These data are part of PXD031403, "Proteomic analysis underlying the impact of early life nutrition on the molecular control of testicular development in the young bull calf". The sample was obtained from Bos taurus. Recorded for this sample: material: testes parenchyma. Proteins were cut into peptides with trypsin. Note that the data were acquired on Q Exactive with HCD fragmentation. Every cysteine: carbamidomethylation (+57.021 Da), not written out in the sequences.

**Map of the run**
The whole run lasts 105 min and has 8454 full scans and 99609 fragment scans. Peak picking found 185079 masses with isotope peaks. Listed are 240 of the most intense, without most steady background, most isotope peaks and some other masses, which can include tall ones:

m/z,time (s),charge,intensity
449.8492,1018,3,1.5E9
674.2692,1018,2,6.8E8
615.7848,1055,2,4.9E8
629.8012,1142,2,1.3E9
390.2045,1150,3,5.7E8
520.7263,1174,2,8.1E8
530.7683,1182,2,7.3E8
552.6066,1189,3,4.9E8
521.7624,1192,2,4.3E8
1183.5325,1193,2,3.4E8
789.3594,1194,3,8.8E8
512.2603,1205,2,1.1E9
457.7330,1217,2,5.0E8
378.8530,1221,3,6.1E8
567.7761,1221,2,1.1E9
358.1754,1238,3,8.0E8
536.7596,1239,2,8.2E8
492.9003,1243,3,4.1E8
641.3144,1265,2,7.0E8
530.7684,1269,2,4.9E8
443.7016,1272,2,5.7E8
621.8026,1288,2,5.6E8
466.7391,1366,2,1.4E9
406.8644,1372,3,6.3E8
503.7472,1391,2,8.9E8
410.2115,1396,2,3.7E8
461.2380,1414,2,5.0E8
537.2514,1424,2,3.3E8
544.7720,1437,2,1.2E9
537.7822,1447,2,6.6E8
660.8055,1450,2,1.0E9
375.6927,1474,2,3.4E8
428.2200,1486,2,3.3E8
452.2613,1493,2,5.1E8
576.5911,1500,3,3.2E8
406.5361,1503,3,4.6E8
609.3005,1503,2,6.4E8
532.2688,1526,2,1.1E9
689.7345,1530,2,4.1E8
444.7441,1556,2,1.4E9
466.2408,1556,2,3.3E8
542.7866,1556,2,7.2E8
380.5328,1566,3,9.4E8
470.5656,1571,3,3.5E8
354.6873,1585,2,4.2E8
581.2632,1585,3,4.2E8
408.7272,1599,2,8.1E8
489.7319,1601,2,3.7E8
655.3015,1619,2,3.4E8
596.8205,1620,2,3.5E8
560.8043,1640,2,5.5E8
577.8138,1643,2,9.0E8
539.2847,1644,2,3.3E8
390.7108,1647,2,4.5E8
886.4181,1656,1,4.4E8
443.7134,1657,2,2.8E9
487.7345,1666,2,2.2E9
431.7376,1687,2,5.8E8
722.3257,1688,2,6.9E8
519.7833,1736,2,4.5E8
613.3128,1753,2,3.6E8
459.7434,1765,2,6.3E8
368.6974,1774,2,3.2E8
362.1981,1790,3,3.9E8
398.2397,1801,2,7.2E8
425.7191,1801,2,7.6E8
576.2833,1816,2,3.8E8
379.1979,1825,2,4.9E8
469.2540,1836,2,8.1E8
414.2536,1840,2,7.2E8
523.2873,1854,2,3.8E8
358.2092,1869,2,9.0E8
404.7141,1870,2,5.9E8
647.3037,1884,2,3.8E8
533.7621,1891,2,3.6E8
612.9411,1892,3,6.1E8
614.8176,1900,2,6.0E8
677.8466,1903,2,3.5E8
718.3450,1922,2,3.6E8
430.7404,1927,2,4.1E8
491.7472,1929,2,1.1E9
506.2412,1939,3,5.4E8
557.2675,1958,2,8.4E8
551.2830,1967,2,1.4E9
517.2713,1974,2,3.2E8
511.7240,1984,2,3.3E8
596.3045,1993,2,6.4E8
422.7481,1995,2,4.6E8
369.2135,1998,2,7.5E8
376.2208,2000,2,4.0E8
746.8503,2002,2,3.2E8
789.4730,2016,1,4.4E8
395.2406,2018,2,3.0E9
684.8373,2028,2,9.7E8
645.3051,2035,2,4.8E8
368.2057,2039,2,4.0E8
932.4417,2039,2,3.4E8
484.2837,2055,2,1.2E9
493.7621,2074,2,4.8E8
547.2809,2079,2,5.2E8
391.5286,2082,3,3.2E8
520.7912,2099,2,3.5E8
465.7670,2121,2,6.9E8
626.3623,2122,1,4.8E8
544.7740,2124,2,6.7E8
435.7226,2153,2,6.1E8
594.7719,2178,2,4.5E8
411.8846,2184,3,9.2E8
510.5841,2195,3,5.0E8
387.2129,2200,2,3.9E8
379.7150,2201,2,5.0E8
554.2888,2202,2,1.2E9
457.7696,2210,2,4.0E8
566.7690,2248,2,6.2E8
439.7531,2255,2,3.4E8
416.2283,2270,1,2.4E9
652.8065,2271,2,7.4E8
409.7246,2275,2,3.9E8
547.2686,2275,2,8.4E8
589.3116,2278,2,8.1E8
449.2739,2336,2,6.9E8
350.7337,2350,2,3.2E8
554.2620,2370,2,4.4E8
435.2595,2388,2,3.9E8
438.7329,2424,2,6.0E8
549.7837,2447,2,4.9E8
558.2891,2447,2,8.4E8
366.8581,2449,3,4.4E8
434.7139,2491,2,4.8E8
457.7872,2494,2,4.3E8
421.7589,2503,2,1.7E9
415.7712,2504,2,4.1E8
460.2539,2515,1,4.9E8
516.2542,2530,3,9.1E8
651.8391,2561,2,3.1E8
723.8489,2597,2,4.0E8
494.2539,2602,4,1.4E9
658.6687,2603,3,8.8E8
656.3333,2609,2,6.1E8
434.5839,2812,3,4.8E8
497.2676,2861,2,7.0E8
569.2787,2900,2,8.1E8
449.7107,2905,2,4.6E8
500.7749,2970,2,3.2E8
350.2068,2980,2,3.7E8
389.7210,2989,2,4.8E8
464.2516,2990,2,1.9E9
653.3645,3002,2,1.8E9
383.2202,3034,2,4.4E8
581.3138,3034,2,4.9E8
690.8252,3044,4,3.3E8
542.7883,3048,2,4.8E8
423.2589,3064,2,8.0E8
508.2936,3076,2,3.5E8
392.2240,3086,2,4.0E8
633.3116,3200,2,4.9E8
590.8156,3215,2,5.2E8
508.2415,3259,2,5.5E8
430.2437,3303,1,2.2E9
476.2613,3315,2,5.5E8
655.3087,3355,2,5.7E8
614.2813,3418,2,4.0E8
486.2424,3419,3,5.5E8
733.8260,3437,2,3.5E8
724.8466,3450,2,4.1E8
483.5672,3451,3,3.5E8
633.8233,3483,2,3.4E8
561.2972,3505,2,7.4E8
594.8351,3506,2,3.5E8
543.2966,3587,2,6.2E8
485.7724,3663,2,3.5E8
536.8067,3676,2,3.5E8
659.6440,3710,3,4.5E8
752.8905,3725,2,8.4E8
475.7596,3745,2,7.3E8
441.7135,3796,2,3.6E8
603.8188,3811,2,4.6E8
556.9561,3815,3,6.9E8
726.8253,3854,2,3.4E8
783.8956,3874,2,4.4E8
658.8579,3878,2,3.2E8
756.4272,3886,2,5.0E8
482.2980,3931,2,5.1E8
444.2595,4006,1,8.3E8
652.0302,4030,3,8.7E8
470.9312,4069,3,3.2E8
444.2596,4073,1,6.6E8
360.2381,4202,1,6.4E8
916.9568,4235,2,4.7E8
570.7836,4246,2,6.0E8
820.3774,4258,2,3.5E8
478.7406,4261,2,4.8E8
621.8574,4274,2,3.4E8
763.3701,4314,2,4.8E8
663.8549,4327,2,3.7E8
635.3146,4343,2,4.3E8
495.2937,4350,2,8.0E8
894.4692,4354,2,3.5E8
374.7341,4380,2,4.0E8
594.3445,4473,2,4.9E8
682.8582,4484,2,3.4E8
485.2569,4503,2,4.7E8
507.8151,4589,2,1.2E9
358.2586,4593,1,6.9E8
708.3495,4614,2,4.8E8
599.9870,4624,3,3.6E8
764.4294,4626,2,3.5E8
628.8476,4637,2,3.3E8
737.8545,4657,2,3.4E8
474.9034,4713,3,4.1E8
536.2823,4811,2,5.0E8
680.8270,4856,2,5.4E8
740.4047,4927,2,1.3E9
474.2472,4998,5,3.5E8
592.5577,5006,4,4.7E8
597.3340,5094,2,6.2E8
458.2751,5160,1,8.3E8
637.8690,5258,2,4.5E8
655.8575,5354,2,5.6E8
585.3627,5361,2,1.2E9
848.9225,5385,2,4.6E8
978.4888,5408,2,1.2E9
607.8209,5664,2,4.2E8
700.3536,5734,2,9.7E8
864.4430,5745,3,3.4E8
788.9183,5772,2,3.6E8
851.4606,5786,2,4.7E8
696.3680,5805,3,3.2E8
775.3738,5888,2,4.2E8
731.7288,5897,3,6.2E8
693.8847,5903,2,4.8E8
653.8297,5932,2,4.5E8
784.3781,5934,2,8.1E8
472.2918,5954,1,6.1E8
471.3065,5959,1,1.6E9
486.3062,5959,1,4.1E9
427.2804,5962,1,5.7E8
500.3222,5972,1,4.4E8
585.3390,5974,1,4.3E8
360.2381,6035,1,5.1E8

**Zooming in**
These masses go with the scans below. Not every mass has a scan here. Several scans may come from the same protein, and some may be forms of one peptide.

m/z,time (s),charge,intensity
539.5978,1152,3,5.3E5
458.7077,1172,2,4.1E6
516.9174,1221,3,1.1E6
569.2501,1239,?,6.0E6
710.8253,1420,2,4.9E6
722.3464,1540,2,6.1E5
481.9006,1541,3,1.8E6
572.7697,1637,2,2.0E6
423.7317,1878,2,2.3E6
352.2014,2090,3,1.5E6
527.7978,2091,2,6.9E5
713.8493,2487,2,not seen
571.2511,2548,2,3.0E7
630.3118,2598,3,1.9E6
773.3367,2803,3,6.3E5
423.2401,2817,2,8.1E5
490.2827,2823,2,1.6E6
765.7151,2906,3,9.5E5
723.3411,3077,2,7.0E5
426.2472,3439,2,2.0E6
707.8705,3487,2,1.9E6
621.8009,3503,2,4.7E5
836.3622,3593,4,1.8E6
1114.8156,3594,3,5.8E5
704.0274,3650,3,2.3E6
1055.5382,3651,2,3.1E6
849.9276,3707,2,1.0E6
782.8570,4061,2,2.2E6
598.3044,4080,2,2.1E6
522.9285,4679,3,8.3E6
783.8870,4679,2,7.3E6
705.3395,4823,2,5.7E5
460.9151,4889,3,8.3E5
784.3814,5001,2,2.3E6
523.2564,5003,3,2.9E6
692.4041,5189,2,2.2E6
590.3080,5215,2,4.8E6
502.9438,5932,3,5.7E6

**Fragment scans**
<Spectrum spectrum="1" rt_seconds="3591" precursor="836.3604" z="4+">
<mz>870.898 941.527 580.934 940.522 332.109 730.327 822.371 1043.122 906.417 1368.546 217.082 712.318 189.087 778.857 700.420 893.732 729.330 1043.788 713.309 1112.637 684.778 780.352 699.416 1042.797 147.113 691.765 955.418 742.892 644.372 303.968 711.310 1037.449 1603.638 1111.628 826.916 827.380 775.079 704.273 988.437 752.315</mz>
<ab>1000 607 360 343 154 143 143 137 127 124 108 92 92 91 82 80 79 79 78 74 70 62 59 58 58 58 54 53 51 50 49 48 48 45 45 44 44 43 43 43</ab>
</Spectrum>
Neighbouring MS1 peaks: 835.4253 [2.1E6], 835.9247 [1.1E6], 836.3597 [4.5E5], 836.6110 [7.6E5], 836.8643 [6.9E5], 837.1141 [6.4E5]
Explained peaks: y1 147.113; y14^2 778.857; y15^2 822.371; y16^2 870.898; y16^3 580.934; y17^2 906.417; y26^3 955.418; y28^3 1042.797; b2 217.082; b3 332.109; b7 752.315; b12 1368.546; b12^2 684.778; a2 189.087; y28^3+i 1043.122
Match: SEDFSVSKEDEDYAPSGGECHEDAVNELVK
Chance of being right: 90%
Runners-up: nothing close

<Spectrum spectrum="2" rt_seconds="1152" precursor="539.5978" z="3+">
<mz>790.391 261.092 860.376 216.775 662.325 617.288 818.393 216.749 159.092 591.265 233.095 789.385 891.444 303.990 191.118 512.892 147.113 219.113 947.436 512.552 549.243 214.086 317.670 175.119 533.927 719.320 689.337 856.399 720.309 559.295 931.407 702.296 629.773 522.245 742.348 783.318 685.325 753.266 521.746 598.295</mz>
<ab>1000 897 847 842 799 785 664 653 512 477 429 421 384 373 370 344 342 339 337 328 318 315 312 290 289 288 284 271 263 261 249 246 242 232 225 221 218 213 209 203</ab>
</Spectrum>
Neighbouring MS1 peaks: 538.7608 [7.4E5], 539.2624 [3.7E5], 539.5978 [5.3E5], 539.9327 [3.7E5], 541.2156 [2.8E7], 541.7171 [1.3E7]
Explained peaks: y1 147.113; y5 598.295; y6 685.325; y7 742.348; y8 856.399; b4 549.243; b5 662.325; precursor-NH3^3 533.927
Match: NDRYIVNGSHEANK
Chance of being right: 99%
Runners-up: nothing close
Likely interfering peptide: MEVQGEEEK (2+), giving b2 261.092; y5 591.265; y6 719.320; y7 818.393; y8 947.436

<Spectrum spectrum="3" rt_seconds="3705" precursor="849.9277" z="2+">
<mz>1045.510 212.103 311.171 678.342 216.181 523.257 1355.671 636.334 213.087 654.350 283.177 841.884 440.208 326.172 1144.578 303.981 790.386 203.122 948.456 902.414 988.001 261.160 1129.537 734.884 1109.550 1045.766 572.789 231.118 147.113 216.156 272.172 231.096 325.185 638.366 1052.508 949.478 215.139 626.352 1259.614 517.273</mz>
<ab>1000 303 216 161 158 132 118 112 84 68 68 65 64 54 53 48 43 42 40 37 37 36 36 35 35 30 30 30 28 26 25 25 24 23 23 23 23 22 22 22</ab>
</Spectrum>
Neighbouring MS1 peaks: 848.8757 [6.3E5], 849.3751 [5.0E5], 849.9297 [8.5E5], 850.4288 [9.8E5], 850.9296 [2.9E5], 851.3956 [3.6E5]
Explained peaks: y2 272.172; y5 517.273; y7 790.386; y9 948.456; y10 1045.510; y10^2 523.257; y11 1144.578; y11^2 572.789; y13 1355.671; y13^2 678.342; y14^2 734.884; b2 231.096; b6 654.350; b2-H2O 213.087; b3-H2O 326.172; b6-H2O 636.334; a6 626.352; int PN 212.103; int TL 215.139; int PNV 311.171; int LPN 325.185
Match: ETLPNVPGTCLSSAPR
Chance of being right: 99%
Runners-up: nothing close

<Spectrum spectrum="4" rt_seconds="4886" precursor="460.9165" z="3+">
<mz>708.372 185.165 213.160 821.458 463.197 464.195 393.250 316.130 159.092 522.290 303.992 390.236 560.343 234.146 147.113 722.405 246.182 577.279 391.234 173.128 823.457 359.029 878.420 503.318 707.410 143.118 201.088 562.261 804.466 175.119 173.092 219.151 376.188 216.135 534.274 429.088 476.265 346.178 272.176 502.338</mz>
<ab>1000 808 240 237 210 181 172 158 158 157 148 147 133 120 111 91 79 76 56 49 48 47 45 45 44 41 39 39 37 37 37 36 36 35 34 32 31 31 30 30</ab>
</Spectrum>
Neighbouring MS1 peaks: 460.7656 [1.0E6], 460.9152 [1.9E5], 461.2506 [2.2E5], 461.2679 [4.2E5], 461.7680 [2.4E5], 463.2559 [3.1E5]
Explained peaks: y1 147.113; y2 234.146; y4 390.236; y5 503.318; y6 560.343; y7 707.410; y8 804.466; b3 464.195; b4 577.279; b7 878.420; y2-H2O 216.135
Match: YYHLPFGLGVSK
Chance of being right: 99%
Runners-up: nothing close
Likely interfering peptide: VLWEFVK (2+), giving b2 213.160; y2 246.182; y3 393.250; y4 522.290; y5 708.372; y6 821.458

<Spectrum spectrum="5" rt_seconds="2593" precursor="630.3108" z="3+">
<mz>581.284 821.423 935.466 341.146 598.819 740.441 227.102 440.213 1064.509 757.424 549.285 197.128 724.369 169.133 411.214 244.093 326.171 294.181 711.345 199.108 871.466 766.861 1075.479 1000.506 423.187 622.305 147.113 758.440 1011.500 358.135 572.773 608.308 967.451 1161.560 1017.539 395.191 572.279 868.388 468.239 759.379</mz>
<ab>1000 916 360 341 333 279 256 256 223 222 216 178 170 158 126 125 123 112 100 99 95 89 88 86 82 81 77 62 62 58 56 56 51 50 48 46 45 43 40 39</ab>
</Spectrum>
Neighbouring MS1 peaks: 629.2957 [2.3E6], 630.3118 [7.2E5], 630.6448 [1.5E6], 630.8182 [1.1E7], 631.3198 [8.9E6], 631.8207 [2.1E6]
Explained peaks: y1 147.113; y11^2 711.345; b2 227.102; b4 468.239; y12-NH3^2 766.861; a2 199.108
Match: EPIQGYEHNEEFLRK
Chance of being right: 60%
Runners-up: anything else (40%)
Likely interfering peptide: VPENPPSM[+15.9949]VFK (2+), giving b2 197.128; y2 294.181; b3 326.171; b4 440.213; y6 724.369; y7 821.423; b8 868.388; y8 935.466; b9 967.451; y9 1064.509; y10 1161.560

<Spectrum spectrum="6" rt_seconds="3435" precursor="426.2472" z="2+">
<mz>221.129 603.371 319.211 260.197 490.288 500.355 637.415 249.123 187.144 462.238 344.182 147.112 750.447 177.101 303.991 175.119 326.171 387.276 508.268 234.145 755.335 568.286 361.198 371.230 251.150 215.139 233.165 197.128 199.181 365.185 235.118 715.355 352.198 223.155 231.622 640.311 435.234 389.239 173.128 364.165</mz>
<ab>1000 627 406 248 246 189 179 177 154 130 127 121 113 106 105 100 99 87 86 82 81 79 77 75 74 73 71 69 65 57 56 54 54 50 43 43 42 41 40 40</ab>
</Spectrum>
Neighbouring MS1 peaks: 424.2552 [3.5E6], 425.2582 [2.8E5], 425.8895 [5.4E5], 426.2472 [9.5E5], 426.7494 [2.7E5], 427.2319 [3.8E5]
Explained peaks: y1 147.112; y2 260.197; y3 389.239; y4 490.288; y5 603.371; y6 750.447; b2 249.123; y3-H2O 371.230; a2 221.129; int IT-CO 187.144; int IT-H2O 197.128; int IT 215.139; int ITE-H2O 326.171; int ITE 344.182
Match: TFITELK
Chance of being right: 99%
Runners-up: nothing close

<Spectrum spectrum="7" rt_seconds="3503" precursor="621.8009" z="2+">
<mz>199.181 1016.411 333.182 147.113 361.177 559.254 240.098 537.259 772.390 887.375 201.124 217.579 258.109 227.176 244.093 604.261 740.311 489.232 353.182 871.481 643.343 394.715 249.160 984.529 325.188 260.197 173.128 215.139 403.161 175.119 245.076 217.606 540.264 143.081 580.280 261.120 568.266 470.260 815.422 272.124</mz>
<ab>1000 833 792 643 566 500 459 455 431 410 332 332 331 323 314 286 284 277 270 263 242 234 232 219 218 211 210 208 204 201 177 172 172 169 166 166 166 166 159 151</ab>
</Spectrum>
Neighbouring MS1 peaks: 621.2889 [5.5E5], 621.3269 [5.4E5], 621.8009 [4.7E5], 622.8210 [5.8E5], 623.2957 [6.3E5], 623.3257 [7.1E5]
Explained peaks: y1 175.119; y4 580.280; y5 740.311; y6 887.375; y7 1016.411; b2 227.176; a2 199.181
Match: LIEFCYQNR
Chance of being right: 99%
Runners-up: nothing close

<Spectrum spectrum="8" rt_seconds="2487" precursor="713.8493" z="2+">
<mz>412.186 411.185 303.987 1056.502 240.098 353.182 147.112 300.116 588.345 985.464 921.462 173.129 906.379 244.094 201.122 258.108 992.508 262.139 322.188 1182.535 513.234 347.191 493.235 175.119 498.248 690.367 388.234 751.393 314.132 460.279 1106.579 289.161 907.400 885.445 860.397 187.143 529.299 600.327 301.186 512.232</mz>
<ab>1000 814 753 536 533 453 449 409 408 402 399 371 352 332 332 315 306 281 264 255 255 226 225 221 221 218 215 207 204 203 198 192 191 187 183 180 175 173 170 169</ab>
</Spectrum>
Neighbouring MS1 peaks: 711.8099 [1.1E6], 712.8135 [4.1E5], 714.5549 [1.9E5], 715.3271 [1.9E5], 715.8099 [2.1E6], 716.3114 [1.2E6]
Explained peaks: y1 147.112; y3 347.191; y4 460.279; y6 751.393; y8 985.464; y8^2 493.235; y9 1056.502; b2 258.108; y8-CH4SO 921.462; y9-CH4SO 992.508; b2-H2O 240.098; b3-H2O 353.182; b5-NH3 512.232
Match: EQLASM[+15.9949]QYLAEK
Chance of being right: 99%
Runners-up: nothing close

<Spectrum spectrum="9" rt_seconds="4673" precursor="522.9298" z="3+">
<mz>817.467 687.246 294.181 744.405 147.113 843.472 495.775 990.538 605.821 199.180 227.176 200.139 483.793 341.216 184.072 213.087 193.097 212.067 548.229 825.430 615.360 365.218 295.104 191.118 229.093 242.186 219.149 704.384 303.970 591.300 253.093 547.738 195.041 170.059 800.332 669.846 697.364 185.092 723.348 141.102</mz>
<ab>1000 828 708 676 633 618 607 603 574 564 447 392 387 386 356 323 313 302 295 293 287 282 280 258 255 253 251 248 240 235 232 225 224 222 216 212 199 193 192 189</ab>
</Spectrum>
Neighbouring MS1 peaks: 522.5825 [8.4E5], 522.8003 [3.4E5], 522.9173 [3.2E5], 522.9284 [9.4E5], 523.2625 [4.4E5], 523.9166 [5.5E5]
Explained peaks: y1 147.113; y2 294.181; y3 365.218; y5 615.360; y6 744.405; y7 843.472; y8 990.538; y8^2 495.775; y10^2 605.821; y12^2 669.846; b2 229.093; b2-NH3 212.067
Match: NNGAGYFVEHLAFK
Chance of being right: 99%
Runners-up: nothing close

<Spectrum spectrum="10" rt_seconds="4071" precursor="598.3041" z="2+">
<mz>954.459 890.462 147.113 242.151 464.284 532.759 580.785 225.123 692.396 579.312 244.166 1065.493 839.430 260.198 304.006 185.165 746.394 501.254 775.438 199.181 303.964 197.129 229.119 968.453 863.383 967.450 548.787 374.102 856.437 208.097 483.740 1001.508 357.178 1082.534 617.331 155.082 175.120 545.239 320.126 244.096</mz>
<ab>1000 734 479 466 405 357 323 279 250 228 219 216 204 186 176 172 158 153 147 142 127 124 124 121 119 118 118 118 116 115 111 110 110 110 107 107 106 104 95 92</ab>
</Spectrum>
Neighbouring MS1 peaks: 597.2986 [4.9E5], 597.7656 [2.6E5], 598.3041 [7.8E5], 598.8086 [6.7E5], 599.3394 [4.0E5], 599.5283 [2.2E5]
Explained peaks: y1 147.113; y2 260.198; y4 464.284; y5 579.312; y6 692.396; y7 839.430; y8 954.459; y9 1082.534; b2 242.151; b3 357.178; y7-CH4SO 775.438; y8-CH4SO 890.462; y9-NH3 1065.493; y9-H2O^2 532.759; b2-NH3 225.123; int LD 229.119; int DGF 320.126
Match: LQDM[+15.9949]LDGFIK
Chance of being right: 99%
Runners-up: nothing close

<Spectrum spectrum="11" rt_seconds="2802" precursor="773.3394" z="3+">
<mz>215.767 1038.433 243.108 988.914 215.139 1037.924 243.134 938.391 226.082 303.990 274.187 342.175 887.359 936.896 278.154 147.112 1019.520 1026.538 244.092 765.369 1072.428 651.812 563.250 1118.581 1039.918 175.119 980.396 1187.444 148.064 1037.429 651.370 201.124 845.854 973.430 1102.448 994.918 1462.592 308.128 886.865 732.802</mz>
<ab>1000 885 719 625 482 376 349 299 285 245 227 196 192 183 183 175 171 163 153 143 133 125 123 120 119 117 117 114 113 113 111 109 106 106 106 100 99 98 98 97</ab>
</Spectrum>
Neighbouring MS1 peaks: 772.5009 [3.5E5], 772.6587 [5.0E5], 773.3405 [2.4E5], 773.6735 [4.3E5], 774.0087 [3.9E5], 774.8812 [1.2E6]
Explained peaks: y1 147.112; y9 1072.428; y10 1187.444; y12 1462.592; y14^2 845.854; y16^2 938.391; y17^2 988.914; y18^2 1038.433; b2 243.108; b3 342.175; y17-NH3^2 980.396; b2-NH3 226.082; int VT 201.124; int QD 244.092
Match: NQVTGQDIFQDN[+0.9840]HEEGPTCK
Chance of being right: 40%
Runners-up: anything else (60%)

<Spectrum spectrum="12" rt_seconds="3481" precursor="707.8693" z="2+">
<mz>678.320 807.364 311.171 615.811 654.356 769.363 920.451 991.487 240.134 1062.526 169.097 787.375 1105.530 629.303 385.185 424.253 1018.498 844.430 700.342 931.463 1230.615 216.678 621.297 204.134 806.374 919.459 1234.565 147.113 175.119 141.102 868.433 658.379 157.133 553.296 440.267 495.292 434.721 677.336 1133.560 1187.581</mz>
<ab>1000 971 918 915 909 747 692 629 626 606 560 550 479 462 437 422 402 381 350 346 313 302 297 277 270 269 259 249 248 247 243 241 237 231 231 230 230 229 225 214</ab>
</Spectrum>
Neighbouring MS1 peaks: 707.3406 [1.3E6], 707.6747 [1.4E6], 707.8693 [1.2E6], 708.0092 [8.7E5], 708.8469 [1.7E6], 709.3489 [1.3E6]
Explained peaks: y1 175.119; y6 658.379; b6 700.342
Match: QSVWAQGGNRGVR
Chance of being right: 55%
Runners-up: anything else (45%)
Likely interfering peptide: HTFSGVASVESSSGEAFHVGK (3+), giving y1 147.113; y2 204.134; b6 629.303; b8 787.375; y8 844.430; y9 931.463; y10 1018.498; y11 1105.530; y12 1234.565

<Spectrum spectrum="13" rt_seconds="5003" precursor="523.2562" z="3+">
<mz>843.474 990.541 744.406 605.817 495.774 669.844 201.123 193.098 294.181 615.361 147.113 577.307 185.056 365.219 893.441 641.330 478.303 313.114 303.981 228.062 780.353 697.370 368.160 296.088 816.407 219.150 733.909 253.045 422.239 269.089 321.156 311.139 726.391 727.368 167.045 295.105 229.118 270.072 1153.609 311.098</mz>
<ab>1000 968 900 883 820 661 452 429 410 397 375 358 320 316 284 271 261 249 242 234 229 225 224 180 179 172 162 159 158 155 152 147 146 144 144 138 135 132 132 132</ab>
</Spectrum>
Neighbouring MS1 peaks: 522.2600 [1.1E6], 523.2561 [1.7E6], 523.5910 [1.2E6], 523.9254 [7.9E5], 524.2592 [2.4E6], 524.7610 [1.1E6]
Against scan 9, this peptide measures about 0.98 Da heavier. Shared peaks include scan 9's y3, y5, y6, y7, y8, y8^2, y10^2 and y12^2.
Explained peaks: y1 147.113; y2 294.181; y3 365.219; y4 478.303; y5 615.361; y6 744.406; y7 843.474; y7^2 422.239; y8 990.541; y8^2 495.774; y9 1153.609; y9^2 577.307; y10^2 605.817; y11^2 641.330; y12^2 669.844; y6-H2O 726.391; b3-H2O 269.089; b3-NH3 270.072; int VE-CO 201.123; int VE 229.118; int YF 311.139; int GYF 368.160
Match: NN[+0.9840]GAGYFVEHLAFK
Chance of being right: 95%
Runners-up: nothing close

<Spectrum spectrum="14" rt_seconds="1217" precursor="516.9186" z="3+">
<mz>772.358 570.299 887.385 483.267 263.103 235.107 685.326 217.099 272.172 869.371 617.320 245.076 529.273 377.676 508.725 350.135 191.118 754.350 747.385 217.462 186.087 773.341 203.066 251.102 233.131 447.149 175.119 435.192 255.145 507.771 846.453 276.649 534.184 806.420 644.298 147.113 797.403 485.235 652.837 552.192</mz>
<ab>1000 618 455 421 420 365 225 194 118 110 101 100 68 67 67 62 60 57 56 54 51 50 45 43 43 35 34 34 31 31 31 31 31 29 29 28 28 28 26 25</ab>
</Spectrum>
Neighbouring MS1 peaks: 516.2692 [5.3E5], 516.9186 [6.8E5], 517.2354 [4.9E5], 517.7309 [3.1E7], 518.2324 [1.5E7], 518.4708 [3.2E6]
Explained peaks: y1 147.113; y7 806.420; y12^2 617.320; y13^2 652.837; b2 245.076
Match: DEAPGSSVTTEEAKK
Chance of being right: 90%
Runners-up: nothing close
Likely interfering peptide: FDSDSPNPR (2+), giving y1 175.119; b2 263.103; y2 272.172; b3 350.135; y4 483.267; b5 552.192; y5 570.299; y6 685.326; y7 772.358; y8 887.385

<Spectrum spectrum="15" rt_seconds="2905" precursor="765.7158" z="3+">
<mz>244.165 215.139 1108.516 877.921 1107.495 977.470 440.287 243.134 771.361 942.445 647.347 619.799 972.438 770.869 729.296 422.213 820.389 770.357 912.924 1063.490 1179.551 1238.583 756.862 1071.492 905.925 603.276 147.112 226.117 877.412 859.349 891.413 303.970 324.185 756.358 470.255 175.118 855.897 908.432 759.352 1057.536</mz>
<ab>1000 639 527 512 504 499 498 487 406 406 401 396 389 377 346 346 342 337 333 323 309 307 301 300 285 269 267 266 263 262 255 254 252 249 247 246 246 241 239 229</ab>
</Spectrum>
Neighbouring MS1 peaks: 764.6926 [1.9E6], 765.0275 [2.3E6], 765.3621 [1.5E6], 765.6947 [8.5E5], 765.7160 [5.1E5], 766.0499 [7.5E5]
Explained peaks: y1 147.112; y2 244.165; y4 440.287; y14^2 770.357; y17^2 905.925; b2 243.134; a2 215.139
Match: ELVAATAVSGEDNDPNRDPVPK selected as M+1
Chance of being right: 85%
Runners-up: anything else (15%)

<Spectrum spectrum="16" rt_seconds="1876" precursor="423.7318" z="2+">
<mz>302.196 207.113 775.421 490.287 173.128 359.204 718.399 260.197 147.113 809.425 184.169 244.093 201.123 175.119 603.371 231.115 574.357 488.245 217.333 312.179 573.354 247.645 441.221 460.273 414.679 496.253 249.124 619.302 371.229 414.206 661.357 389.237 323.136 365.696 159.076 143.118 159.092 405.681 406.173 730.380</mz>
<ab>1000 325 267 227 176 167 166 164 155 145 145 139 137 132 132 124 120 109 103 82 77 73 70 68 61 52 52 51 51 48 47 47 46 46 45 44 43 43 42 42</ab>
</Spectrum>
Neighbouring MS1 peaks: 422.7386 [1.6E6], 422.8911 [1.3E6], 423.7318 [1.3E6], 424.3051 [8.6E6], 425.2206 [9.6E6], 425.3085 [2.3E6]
Explained peaks: y1 147.113; y2 260.197; y3 389.237; y4 490.287; y5 603.371; y6 718.399; y7 775.421; b3 244.093; y3-H2O 371.229
Match: AGDITELK
Chance of being right: 98%
Runners-up: nothing close

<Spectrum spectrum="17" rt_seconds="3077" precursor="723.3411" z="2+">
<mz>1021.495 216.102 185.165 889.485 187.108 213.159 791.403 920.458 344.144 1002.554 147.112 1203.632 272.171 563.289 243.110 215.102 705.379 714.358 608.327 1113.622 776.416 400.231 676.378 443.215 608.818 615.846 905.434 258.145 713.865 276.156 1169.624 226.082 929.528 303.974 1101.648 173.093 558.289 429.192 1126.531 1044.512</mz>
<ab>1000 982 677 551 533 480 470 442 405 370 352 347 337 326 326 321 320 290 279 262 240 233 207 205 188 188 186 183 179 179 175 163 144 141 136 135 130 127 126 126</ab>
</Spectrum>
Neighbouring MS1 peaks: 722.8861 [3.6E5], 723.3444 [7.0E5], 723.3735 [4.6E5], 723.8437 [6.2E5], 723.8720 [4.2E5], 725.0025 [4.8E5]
Explained peaks: y1 147.112; y10 1126.531; b2 173.093
Match: TAFDGTMVYAQNK
Chance of being right: 90%
Runners-up: nothing close

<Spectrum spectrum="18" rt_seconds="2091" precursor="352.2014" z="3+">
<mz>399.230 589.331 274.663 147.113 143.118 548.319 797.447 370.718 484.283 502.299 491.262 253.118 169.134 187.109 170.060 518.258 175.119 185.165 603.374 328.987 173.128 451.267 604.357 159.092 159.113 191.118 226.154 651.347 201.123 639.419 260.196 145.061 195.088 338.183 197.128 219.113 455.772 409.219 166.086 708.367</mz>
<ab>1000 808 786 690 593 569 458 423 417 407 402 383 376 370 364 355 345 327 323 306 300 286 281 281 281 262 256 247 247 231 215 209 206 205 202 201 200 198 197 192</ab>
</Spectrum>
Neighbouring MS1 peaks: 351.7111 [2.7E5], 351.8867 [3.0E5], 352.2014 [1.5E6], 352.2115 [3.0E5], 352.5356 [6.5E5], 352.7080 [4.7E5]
Explained peaks: y1 147.113; y2 260.196; y5 603.374; y6^2 370.718; y7 797.447; y7^2 399.230; y8^2 455.772; y9^2 484.283; b2 145.061
Match: SGIGHETLLK
Chance of being right: 99%
Runners-up: nothing close

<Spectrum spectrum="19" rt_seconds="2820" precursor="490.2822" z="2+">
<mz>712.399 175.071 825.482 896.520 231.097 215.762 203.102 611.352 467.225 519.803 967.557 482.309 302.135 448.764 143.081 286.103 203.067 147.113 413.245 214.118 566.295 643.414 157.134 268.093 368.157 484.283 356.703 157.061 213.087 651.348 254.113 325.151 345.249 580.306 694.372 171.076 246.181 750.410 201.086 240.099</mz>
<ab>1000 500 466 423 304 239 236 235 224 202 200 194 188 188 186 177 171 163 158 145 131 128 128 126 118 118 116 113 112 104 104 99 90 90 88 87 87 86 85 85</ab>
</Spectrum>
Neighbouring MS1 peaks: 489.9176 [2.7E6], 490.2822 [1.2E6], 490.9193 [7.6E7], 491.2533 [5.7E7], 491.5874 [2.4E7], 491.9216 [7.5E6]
Explained peaks: y4 482.309; y5 611.352
Match: TAPVEPPLR
Chance of being right: 70%
Runners-up: anything else (30%)

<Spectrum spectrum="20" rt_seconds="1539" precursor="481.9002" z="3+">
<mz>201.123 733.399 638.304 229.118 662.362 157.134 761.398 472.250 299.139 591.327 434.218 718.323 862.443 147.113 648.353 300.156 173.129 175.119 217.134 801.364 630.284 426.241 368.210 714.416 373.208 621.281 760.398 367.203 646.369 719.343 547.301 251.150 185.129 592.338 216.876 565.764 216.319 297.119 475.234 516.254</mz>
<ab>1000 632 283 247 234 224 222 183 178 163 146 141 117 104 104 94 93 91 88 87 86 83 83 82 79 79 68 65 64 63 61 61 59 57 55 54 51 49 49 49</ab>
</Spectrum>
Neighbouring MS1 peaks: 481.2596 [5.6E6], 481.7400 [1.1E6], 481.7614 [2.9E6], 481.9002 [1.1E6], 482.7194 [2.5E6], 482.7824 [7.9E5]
Explained peaks: y1 147.113; y3 373.208; y10^2 565.764; y11^2 630.284; b2 185.129; y11-H2O^2 621.281; a2 157.134
Match: AIEGFNHSSQPEK
Chance of being right: 90%
Runners-up: nothing close

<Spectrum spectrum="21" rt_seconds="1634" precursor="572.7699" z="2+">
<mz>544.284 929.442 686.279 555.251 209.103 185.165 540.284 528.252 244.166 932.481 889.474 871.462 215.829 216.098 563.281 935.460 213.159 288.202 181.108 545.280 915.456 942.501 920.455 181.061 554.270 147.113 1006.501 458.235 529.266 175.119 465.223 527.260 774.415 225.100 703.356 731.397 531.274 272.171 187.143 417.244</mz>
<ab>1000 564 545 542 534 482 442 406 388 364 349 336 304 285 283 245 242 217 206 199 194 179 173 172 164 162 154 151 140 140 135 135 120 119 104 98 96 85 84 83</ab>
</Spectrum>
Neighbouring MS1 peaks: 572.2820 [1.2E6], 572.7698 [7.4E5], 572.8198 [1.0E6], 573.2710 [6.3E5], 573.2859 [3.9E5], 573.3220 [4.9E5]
Explained peaks: y1 147.113; y2 244.166; y8 929.442; y8^2 465.223; b2 216.098
Match: SQPELCADPK
Chance of being right: 90%
Runners-up: nothing close

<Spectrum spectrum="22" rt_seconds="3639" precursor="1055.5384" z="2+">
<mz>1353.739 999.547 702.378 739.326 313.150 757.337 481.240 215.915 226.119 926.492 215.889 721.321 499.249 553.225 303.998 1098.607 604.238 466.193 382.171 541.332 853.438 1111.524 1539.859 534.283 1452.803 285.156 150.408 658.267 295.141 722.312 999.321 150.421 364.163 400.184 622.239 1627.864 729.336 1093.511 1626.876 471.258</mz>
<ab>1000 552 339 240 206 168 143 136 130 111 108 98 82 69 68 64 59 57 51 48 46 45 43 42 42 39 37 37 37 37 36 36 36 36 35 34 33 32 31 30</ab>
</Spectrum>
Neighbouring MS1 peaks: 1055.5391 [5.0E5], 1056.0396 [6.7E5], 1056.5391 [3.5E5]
Explained peaks: y6 534.283; y8 702.378; y11 999.547; y12 1098.607; y15 1353.739; y16 1452.803; y18 1626.876; y20^2 926.492; b6 658.267; b7 757.337; b11 1111.524; b4-H2O 466.193; b5-H2O 553.225; b7-H2O 739.326; b11-H2O 1093.511; a7 729.336; int PQ 226.119; int PQS-H2O 295.141; int PQS 313.150; int PQSS 400.184; int PQSSV 499.249
Match: EEPQSSVPSAVPSLPAGSGVSK
Chance of being right: 90%
Runners-up: nothing close

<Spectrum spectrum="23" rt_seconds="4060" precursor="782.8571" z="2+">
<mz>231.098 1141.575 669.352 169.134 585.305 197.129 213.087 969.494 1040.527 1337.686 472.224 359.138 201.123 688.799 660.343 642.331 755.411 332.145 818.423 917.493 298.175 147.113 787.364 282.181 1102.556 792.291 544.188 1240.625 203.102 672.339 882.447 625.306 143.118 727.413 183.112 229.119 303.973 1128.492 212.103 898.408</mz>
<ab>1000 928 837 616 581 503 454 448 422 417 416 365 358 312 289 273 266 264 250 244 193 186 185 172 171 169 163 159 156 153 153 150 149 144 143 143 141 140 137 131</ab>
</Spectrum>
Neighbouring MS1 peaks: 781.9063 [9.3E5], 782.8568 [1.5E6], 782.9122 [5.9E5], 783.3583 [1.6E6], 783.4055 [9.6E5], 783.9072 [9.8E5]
Explained peaks: b6 642.331; b7 755.411; y2-H2O 231.098; y3-H2O 332.145; y7-H2O 792.291; b6-NH3 625.306; a2 143.118; a7 727.413
Match: GIPNM[+15.9949]LLSDEETET
Chance of being right: 60%
Runners-up: anything else (40%)

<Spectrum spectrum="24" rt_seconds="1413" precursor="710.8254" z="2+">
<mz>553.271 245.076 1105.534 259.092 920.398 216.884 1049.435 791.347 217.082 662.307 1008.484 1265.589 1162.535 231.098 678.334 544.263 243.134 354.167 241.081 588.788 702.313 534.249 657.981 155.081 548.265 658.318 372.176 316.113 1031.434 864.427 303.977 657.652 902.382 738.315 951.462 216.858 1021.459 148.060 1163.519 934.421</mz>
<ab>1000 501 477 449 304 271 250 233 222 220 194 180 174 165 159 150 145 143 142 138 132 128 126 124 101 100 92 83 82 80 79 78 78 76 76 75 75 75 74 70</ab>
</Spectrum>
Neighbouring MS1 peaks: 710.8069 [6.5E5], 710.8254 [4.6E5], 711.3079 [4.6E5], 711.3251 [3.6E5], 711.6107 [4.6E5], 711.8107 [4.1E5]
Compared with scan 14, this peptide measures about 128.10 Da lighter. The peaks in common include scan 14's b2. Shifted by that mass, divided by the ion's charge: scan 14's y7 to 678.334 (y6 here), y12^2 to 553.271 (y11^2 here), y13^2 to 588.788 (y12^2 here).
Explained peaks: y6 678.334; y8 864.427; y9 951.462; y10 1008.484; y11 1105.534; y11^2 553.271; y12^2 588.788; b2 245.076; b3 316.113; y11-H2O^2 544.263; a2 217.082; precursor-NH3^2 702.313; int PG 155.081; int TE 231.098; int EE-H2O 241.081; int EE 259.092
Match: DEAPGSSVTTEEAK
Chance of being right: 90%
Runners-up: nothing close

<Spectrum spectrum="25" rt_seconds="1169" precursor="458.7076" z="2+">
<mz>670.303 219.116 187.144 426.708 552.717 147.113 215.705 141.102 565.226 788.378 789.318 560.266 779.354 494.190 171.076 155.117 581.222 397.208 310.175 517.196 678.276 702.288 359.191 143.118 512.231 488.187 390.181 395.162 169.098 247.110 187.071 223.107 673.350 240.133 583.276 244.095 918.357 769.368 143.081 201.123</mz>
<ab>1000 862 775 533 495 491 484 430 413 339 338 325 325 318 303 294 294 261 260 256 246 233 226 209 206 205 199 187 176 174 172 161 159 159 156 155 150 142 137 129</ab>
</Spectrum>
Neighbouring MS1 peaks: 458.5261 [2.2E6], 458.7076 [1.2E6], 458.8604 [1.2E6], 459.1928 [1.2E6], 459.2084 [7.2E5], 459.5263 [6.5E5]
Explained peaks: y1 147.113; y2 310.175; y3 397.208; y4 512.231; y5 583.276; y6 670.303; y7 769.368; b2 247.110; a2 219.116; precursor-CH4SO^2 426.708
Match: M[+15.9949]VSADSYK
Chance of being right: 99%
Runners-up: nothing close

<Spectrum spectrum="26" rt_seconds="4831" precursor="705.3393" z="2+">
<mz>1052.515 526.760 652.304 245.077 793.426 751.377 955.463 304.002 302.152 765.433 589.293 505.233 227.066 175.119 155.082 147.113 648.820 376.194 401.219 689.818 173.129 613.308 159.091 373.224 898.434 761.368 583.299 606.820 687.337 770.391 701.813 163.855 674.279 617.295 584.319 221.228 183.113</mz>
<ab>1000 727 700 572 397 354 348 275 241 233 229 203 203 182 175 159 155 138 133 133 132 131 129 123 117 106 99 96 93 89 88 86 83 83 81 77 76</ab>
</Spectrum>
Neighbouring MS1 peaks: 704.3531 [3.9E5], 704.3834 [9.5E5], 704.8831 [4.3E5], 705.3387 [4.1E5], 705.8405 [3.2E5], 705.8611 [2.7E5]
Explained peaks: y1 175.119; y3 376.194; y4 505.233; y5 652.304; y6 751.377; y7 898.434; y8 955.463; y9 1052.515; y9^2 526.760; y10^2 583.299; b2 245.077; b2-H2O 227.066; int PG 155.082; int PGF 302.152; int PGFV 401.219
Match: EDLPGFVFESNR
Chance of being right: 99%
Runners-up: nothing close

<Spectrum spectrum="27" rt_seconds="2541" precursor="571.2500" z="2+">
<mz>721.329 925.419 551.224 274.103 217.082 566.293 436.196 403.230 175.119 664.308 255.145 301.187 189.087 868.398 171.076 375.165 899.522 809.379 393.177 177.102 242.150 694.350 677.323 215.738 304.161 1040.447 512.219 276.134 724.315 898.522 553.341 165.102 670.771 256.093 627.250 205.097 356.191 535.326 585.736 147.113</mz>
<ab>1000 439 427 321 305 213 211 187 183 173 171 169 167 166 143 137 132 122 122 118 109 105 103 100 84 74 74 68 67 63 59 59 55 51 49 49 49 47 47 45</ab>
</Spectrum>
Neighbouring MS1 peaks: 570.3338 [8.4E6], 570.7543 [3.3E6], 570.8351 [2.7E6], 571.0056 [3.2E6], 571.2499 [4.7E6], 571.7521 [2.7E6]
Explained peaks: y1 175.119; y3 436.196; y4 551.224; y5 664.308; y6 721.329; y7 868.398; y8 925.419; y9 1040.447; b2 217.082; b3 274.103; b3-H2O 256.093; a2 189.087; int GF-CO 177.102; int GF 205.097
Match: TDGFGIDTCR
Chance of being right: 99%
Runners-up: nothing close
Likely interfering peptide: FQSSHHPSDM[+15.9949]TSLDQYVER (4+), giving b2 276.134; y2 304.161; y3 403.230; y4 566.293; y5 694.350; b6 724.315; y6 809.379

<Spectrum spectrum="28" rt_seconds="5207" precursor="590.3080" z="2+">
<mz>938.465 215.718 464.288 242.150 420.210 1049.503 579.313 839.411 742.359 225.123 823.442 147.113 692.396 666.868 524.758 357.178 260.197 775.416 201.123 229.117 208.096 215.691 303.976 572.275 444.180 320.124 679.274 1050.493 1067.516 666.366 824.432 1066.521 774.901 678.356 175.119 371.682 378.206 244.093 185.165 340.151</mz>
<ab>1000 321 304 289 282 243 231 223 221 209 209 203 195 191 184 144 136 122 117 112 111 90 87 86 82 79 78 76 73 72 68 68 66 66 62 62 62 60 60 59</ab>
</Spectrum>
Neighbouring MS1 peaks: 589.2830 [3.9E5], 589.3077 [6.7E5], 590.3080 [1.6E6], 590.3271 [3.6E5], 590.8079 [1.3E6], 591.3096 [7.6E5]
Relative to scan 10, the neutral mass is about 15.99 Da lighter. The peaks in common include scan 10's b2, b3, y1, y2, y4, y5 and y6. Shifted by that mass: scan 10's y7 to 823.442, y8 to 938.465, y9 to 1066.521.
Explained peaks: y1 147.113; y2 260.197; y4 464.288; y5 579.313; y6 692.396; y7 823.442; y8 938.465; y9 1066.521; b2 242.150; b3 357.178; y9-NH3 1049.503; y9-H2O^2 524.758; b2-NH3 225.123; b3-NH3 340.151; int LD-CO 201.123; int LD 229.117; int QD 244.093; int DGF 320.124; y9+i 1067.516
Match: LQDMLDGFIK
Chance of being right: 99%
Runners-up: nothing close

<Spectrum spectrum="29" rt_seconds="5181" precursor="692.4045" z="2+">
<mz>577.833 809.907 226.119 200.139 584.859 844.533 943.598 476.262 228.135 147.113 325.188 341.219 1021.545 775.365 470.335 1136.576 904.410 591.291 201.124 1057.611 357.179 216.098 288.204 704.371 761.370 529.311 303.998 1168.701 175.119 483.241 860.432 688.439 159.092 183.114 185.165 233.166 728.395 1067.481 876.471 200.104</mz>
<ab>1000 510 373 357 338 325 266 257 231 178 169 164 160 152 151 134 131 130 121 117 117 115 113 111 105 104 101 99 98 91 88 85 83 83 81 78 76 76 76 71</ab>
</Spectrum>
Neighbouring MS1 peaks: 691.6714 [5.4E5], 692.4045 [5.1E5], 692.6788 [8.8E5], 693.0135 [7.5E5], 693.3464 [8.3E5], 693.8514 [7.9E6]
Explained peaks: y1 147.113; y4 470.335; y6 688.439; y8 844.533; y9 943.598; y11 1168.701; y11^2 584.859; b2 216.098; int GVA 228.135; int PQV 325.188
Match: TNPQVGVAFPLIK
Chance of being right: 99%
Runners-up: nothing close

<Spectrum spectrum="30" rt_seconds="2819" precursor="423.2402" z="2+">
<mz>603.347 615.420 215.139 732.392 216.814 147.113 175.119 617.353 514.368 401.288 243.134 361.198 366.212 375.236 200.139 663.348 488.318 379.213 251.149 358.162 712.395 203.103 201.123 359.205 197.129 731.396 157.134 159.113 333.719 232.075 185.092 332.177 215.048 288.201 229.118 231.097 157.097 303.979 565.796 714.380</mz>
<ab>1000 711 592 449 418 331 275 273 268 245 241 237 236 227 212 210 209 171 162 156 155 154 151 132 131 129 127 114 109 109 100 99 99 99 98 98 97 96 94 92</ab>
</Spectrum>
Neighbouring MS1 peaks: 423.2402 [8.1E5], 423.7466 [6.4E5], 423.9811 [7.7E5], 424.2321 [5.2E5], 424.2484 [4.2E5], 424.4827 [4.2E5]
Explained peaks: y1 175.119; y3 375.236; y4 488.318; y5 603.347; y6 732.392; b2 243.134; b3 358.162; y6-H2O 714.380; a2 215.139
Match: LEDILSR
Chance of being right: 80%
Runners-up: anything else (20%)

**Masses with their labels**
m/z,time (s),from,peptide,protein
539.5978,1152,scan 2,NDRYIVNGSHEANK,EIF5
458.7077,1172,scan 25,M[+15.9949]VSADSYK,CNP
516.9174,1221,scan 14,DEAPGSSVTTEEAKK,XRCC5
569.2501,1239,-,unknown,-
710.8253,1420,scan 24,DEAPGSSVTTEEAK,XRCC5
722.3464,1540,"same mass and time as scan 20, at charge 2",AIEGFNHSSQPEK,UAP1
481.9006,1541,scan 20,AIEGFNHSSQPEK,UAP1
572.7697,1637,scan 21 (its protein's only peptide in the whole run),SQPELCADPK,CCL21 (rests on one peptide)
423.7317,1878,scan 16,AGDITELK,EDC3
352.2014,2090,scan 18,SGIGHETLLK,GPATCH11
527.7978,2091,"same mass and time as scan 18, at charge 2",SGIGHETLLK,GPATCH11
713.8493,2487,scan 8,EQLASM[+15.9949]QYLAEK,Uncharacterized protein CXorf49 homolog (A5PKC7)
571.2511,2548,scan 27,TDGFGIDTCR,CAPNS1
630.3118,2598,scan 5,EPIQGYEHNEEFLRK (uncertain),"TRMT112, if the peptide is right"
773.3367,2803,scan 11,NQVTGQDIFQDN[+0.9840]HEEGPTCK (only a guess),"XRCC5, if the peptide is right"
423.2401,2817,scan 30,LEDILSR (uncertain),"HECTD1, if the peptide is right"
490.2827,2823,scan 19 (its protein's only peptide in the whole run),TAPVEPPLR (uncertain),"PPP1R3F, if the peptide is right (rests on one peptide)"
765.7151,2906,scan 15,ELVAATAVSGEDNDPNRDPVPK selected as M+1,Uncharacterized protein CXorf49 homolog (A5PKC7)
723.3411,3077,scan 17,TAFDGTMVYAQNK,DHRS12
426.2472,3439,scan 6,TFITELK,CYP7B1
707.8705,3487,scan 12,QSVWAQGGNRGVR (uncertain),"MDM1, if the peptide is right"
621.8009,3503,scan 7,LIEFCYQNR,BCNT2
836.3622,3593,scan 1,SEDFSVSKEDEDYAPSGGECHEDAVNELVK,BCNT2
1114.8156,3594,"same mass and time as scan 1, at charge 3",SEDFSVSKEDEDYAPSGGECHEDAVNELVK,BCNT2
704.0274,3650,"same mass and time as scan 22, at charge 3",EEPQSSVPSAVPSLPAGSGVSK,BCNT2
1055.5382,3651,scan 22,EEPQSSVPSAVPSLPAGSGVSK,BCNT2
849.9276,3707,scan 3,ETLPNVPGTCLSSAPR,Uncharacterized protein CXorf49 homolog (A5PKC7)
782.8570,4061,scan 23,GIPNM[+15.9949]LLSDEETET (uncertain),"TRMT112, if the peptide is right"
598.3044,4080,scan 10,LQDM[+15.9949]LDGFIK,EIF5
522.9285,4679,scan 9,NNGAGYFVEHLAFK,UQCRC1
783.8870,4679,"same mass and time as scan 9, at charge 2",NNGAGYFVEHLAFK,UQCRC1
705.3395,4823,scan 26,EDLPGFVFESNR,HECTD1
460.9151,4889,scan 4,YYHLPFGLGVSK,CYP7B1
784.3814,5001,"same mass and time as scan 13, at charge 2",NN[+0.9840]GAGYFVEHLAFK,UQCRC1
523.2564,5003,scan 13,NN[+0.9840]GAGYFVEHLAFK,UQCRC1
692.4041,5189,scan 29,TNPQVGVAFPLIK,XRCC5
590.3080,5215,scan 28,LQDMLDGFIK,EIF5
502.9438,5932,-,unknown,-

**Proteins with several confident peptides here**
- Scans 1, 7 and 22: 3 peptides of Bucentaur-2 (BCNT2, A0AAF7AHM4). These scans cover residues 6-35, 413-421 and 562-583 of its 680 residues.
- Scans 2, 10 and 28: 2 peptides of Eukaryotic translation initiation factor 5 (EIF5, F1N0F7). These scans cover residues 71-94 of its 429 residues.
- Scans 3, 8 and 15: 3 peptides of Uncharacterized protein CXorf49 homolog (A5PKC7). These scans cover residues 247-262, 405-426 and 519-530 of its 534 residues.
- Scans 4 and 6: 2 peptides of 25/26-hydroxycholesterol 7alpha-hydroxylase (CYP7B1, E1BAX6). These scans cover residues 211-217 and 441-452 of its 510 residues.
- Scans 14, 24 and 29: 3 peptides of X-ray repair cross-complementing protein 5 (XRCC5, A0AAA9T9H6). These scans cover residues 401-413 and 690-704 of its 783 residues. Scan 11 may belong here too.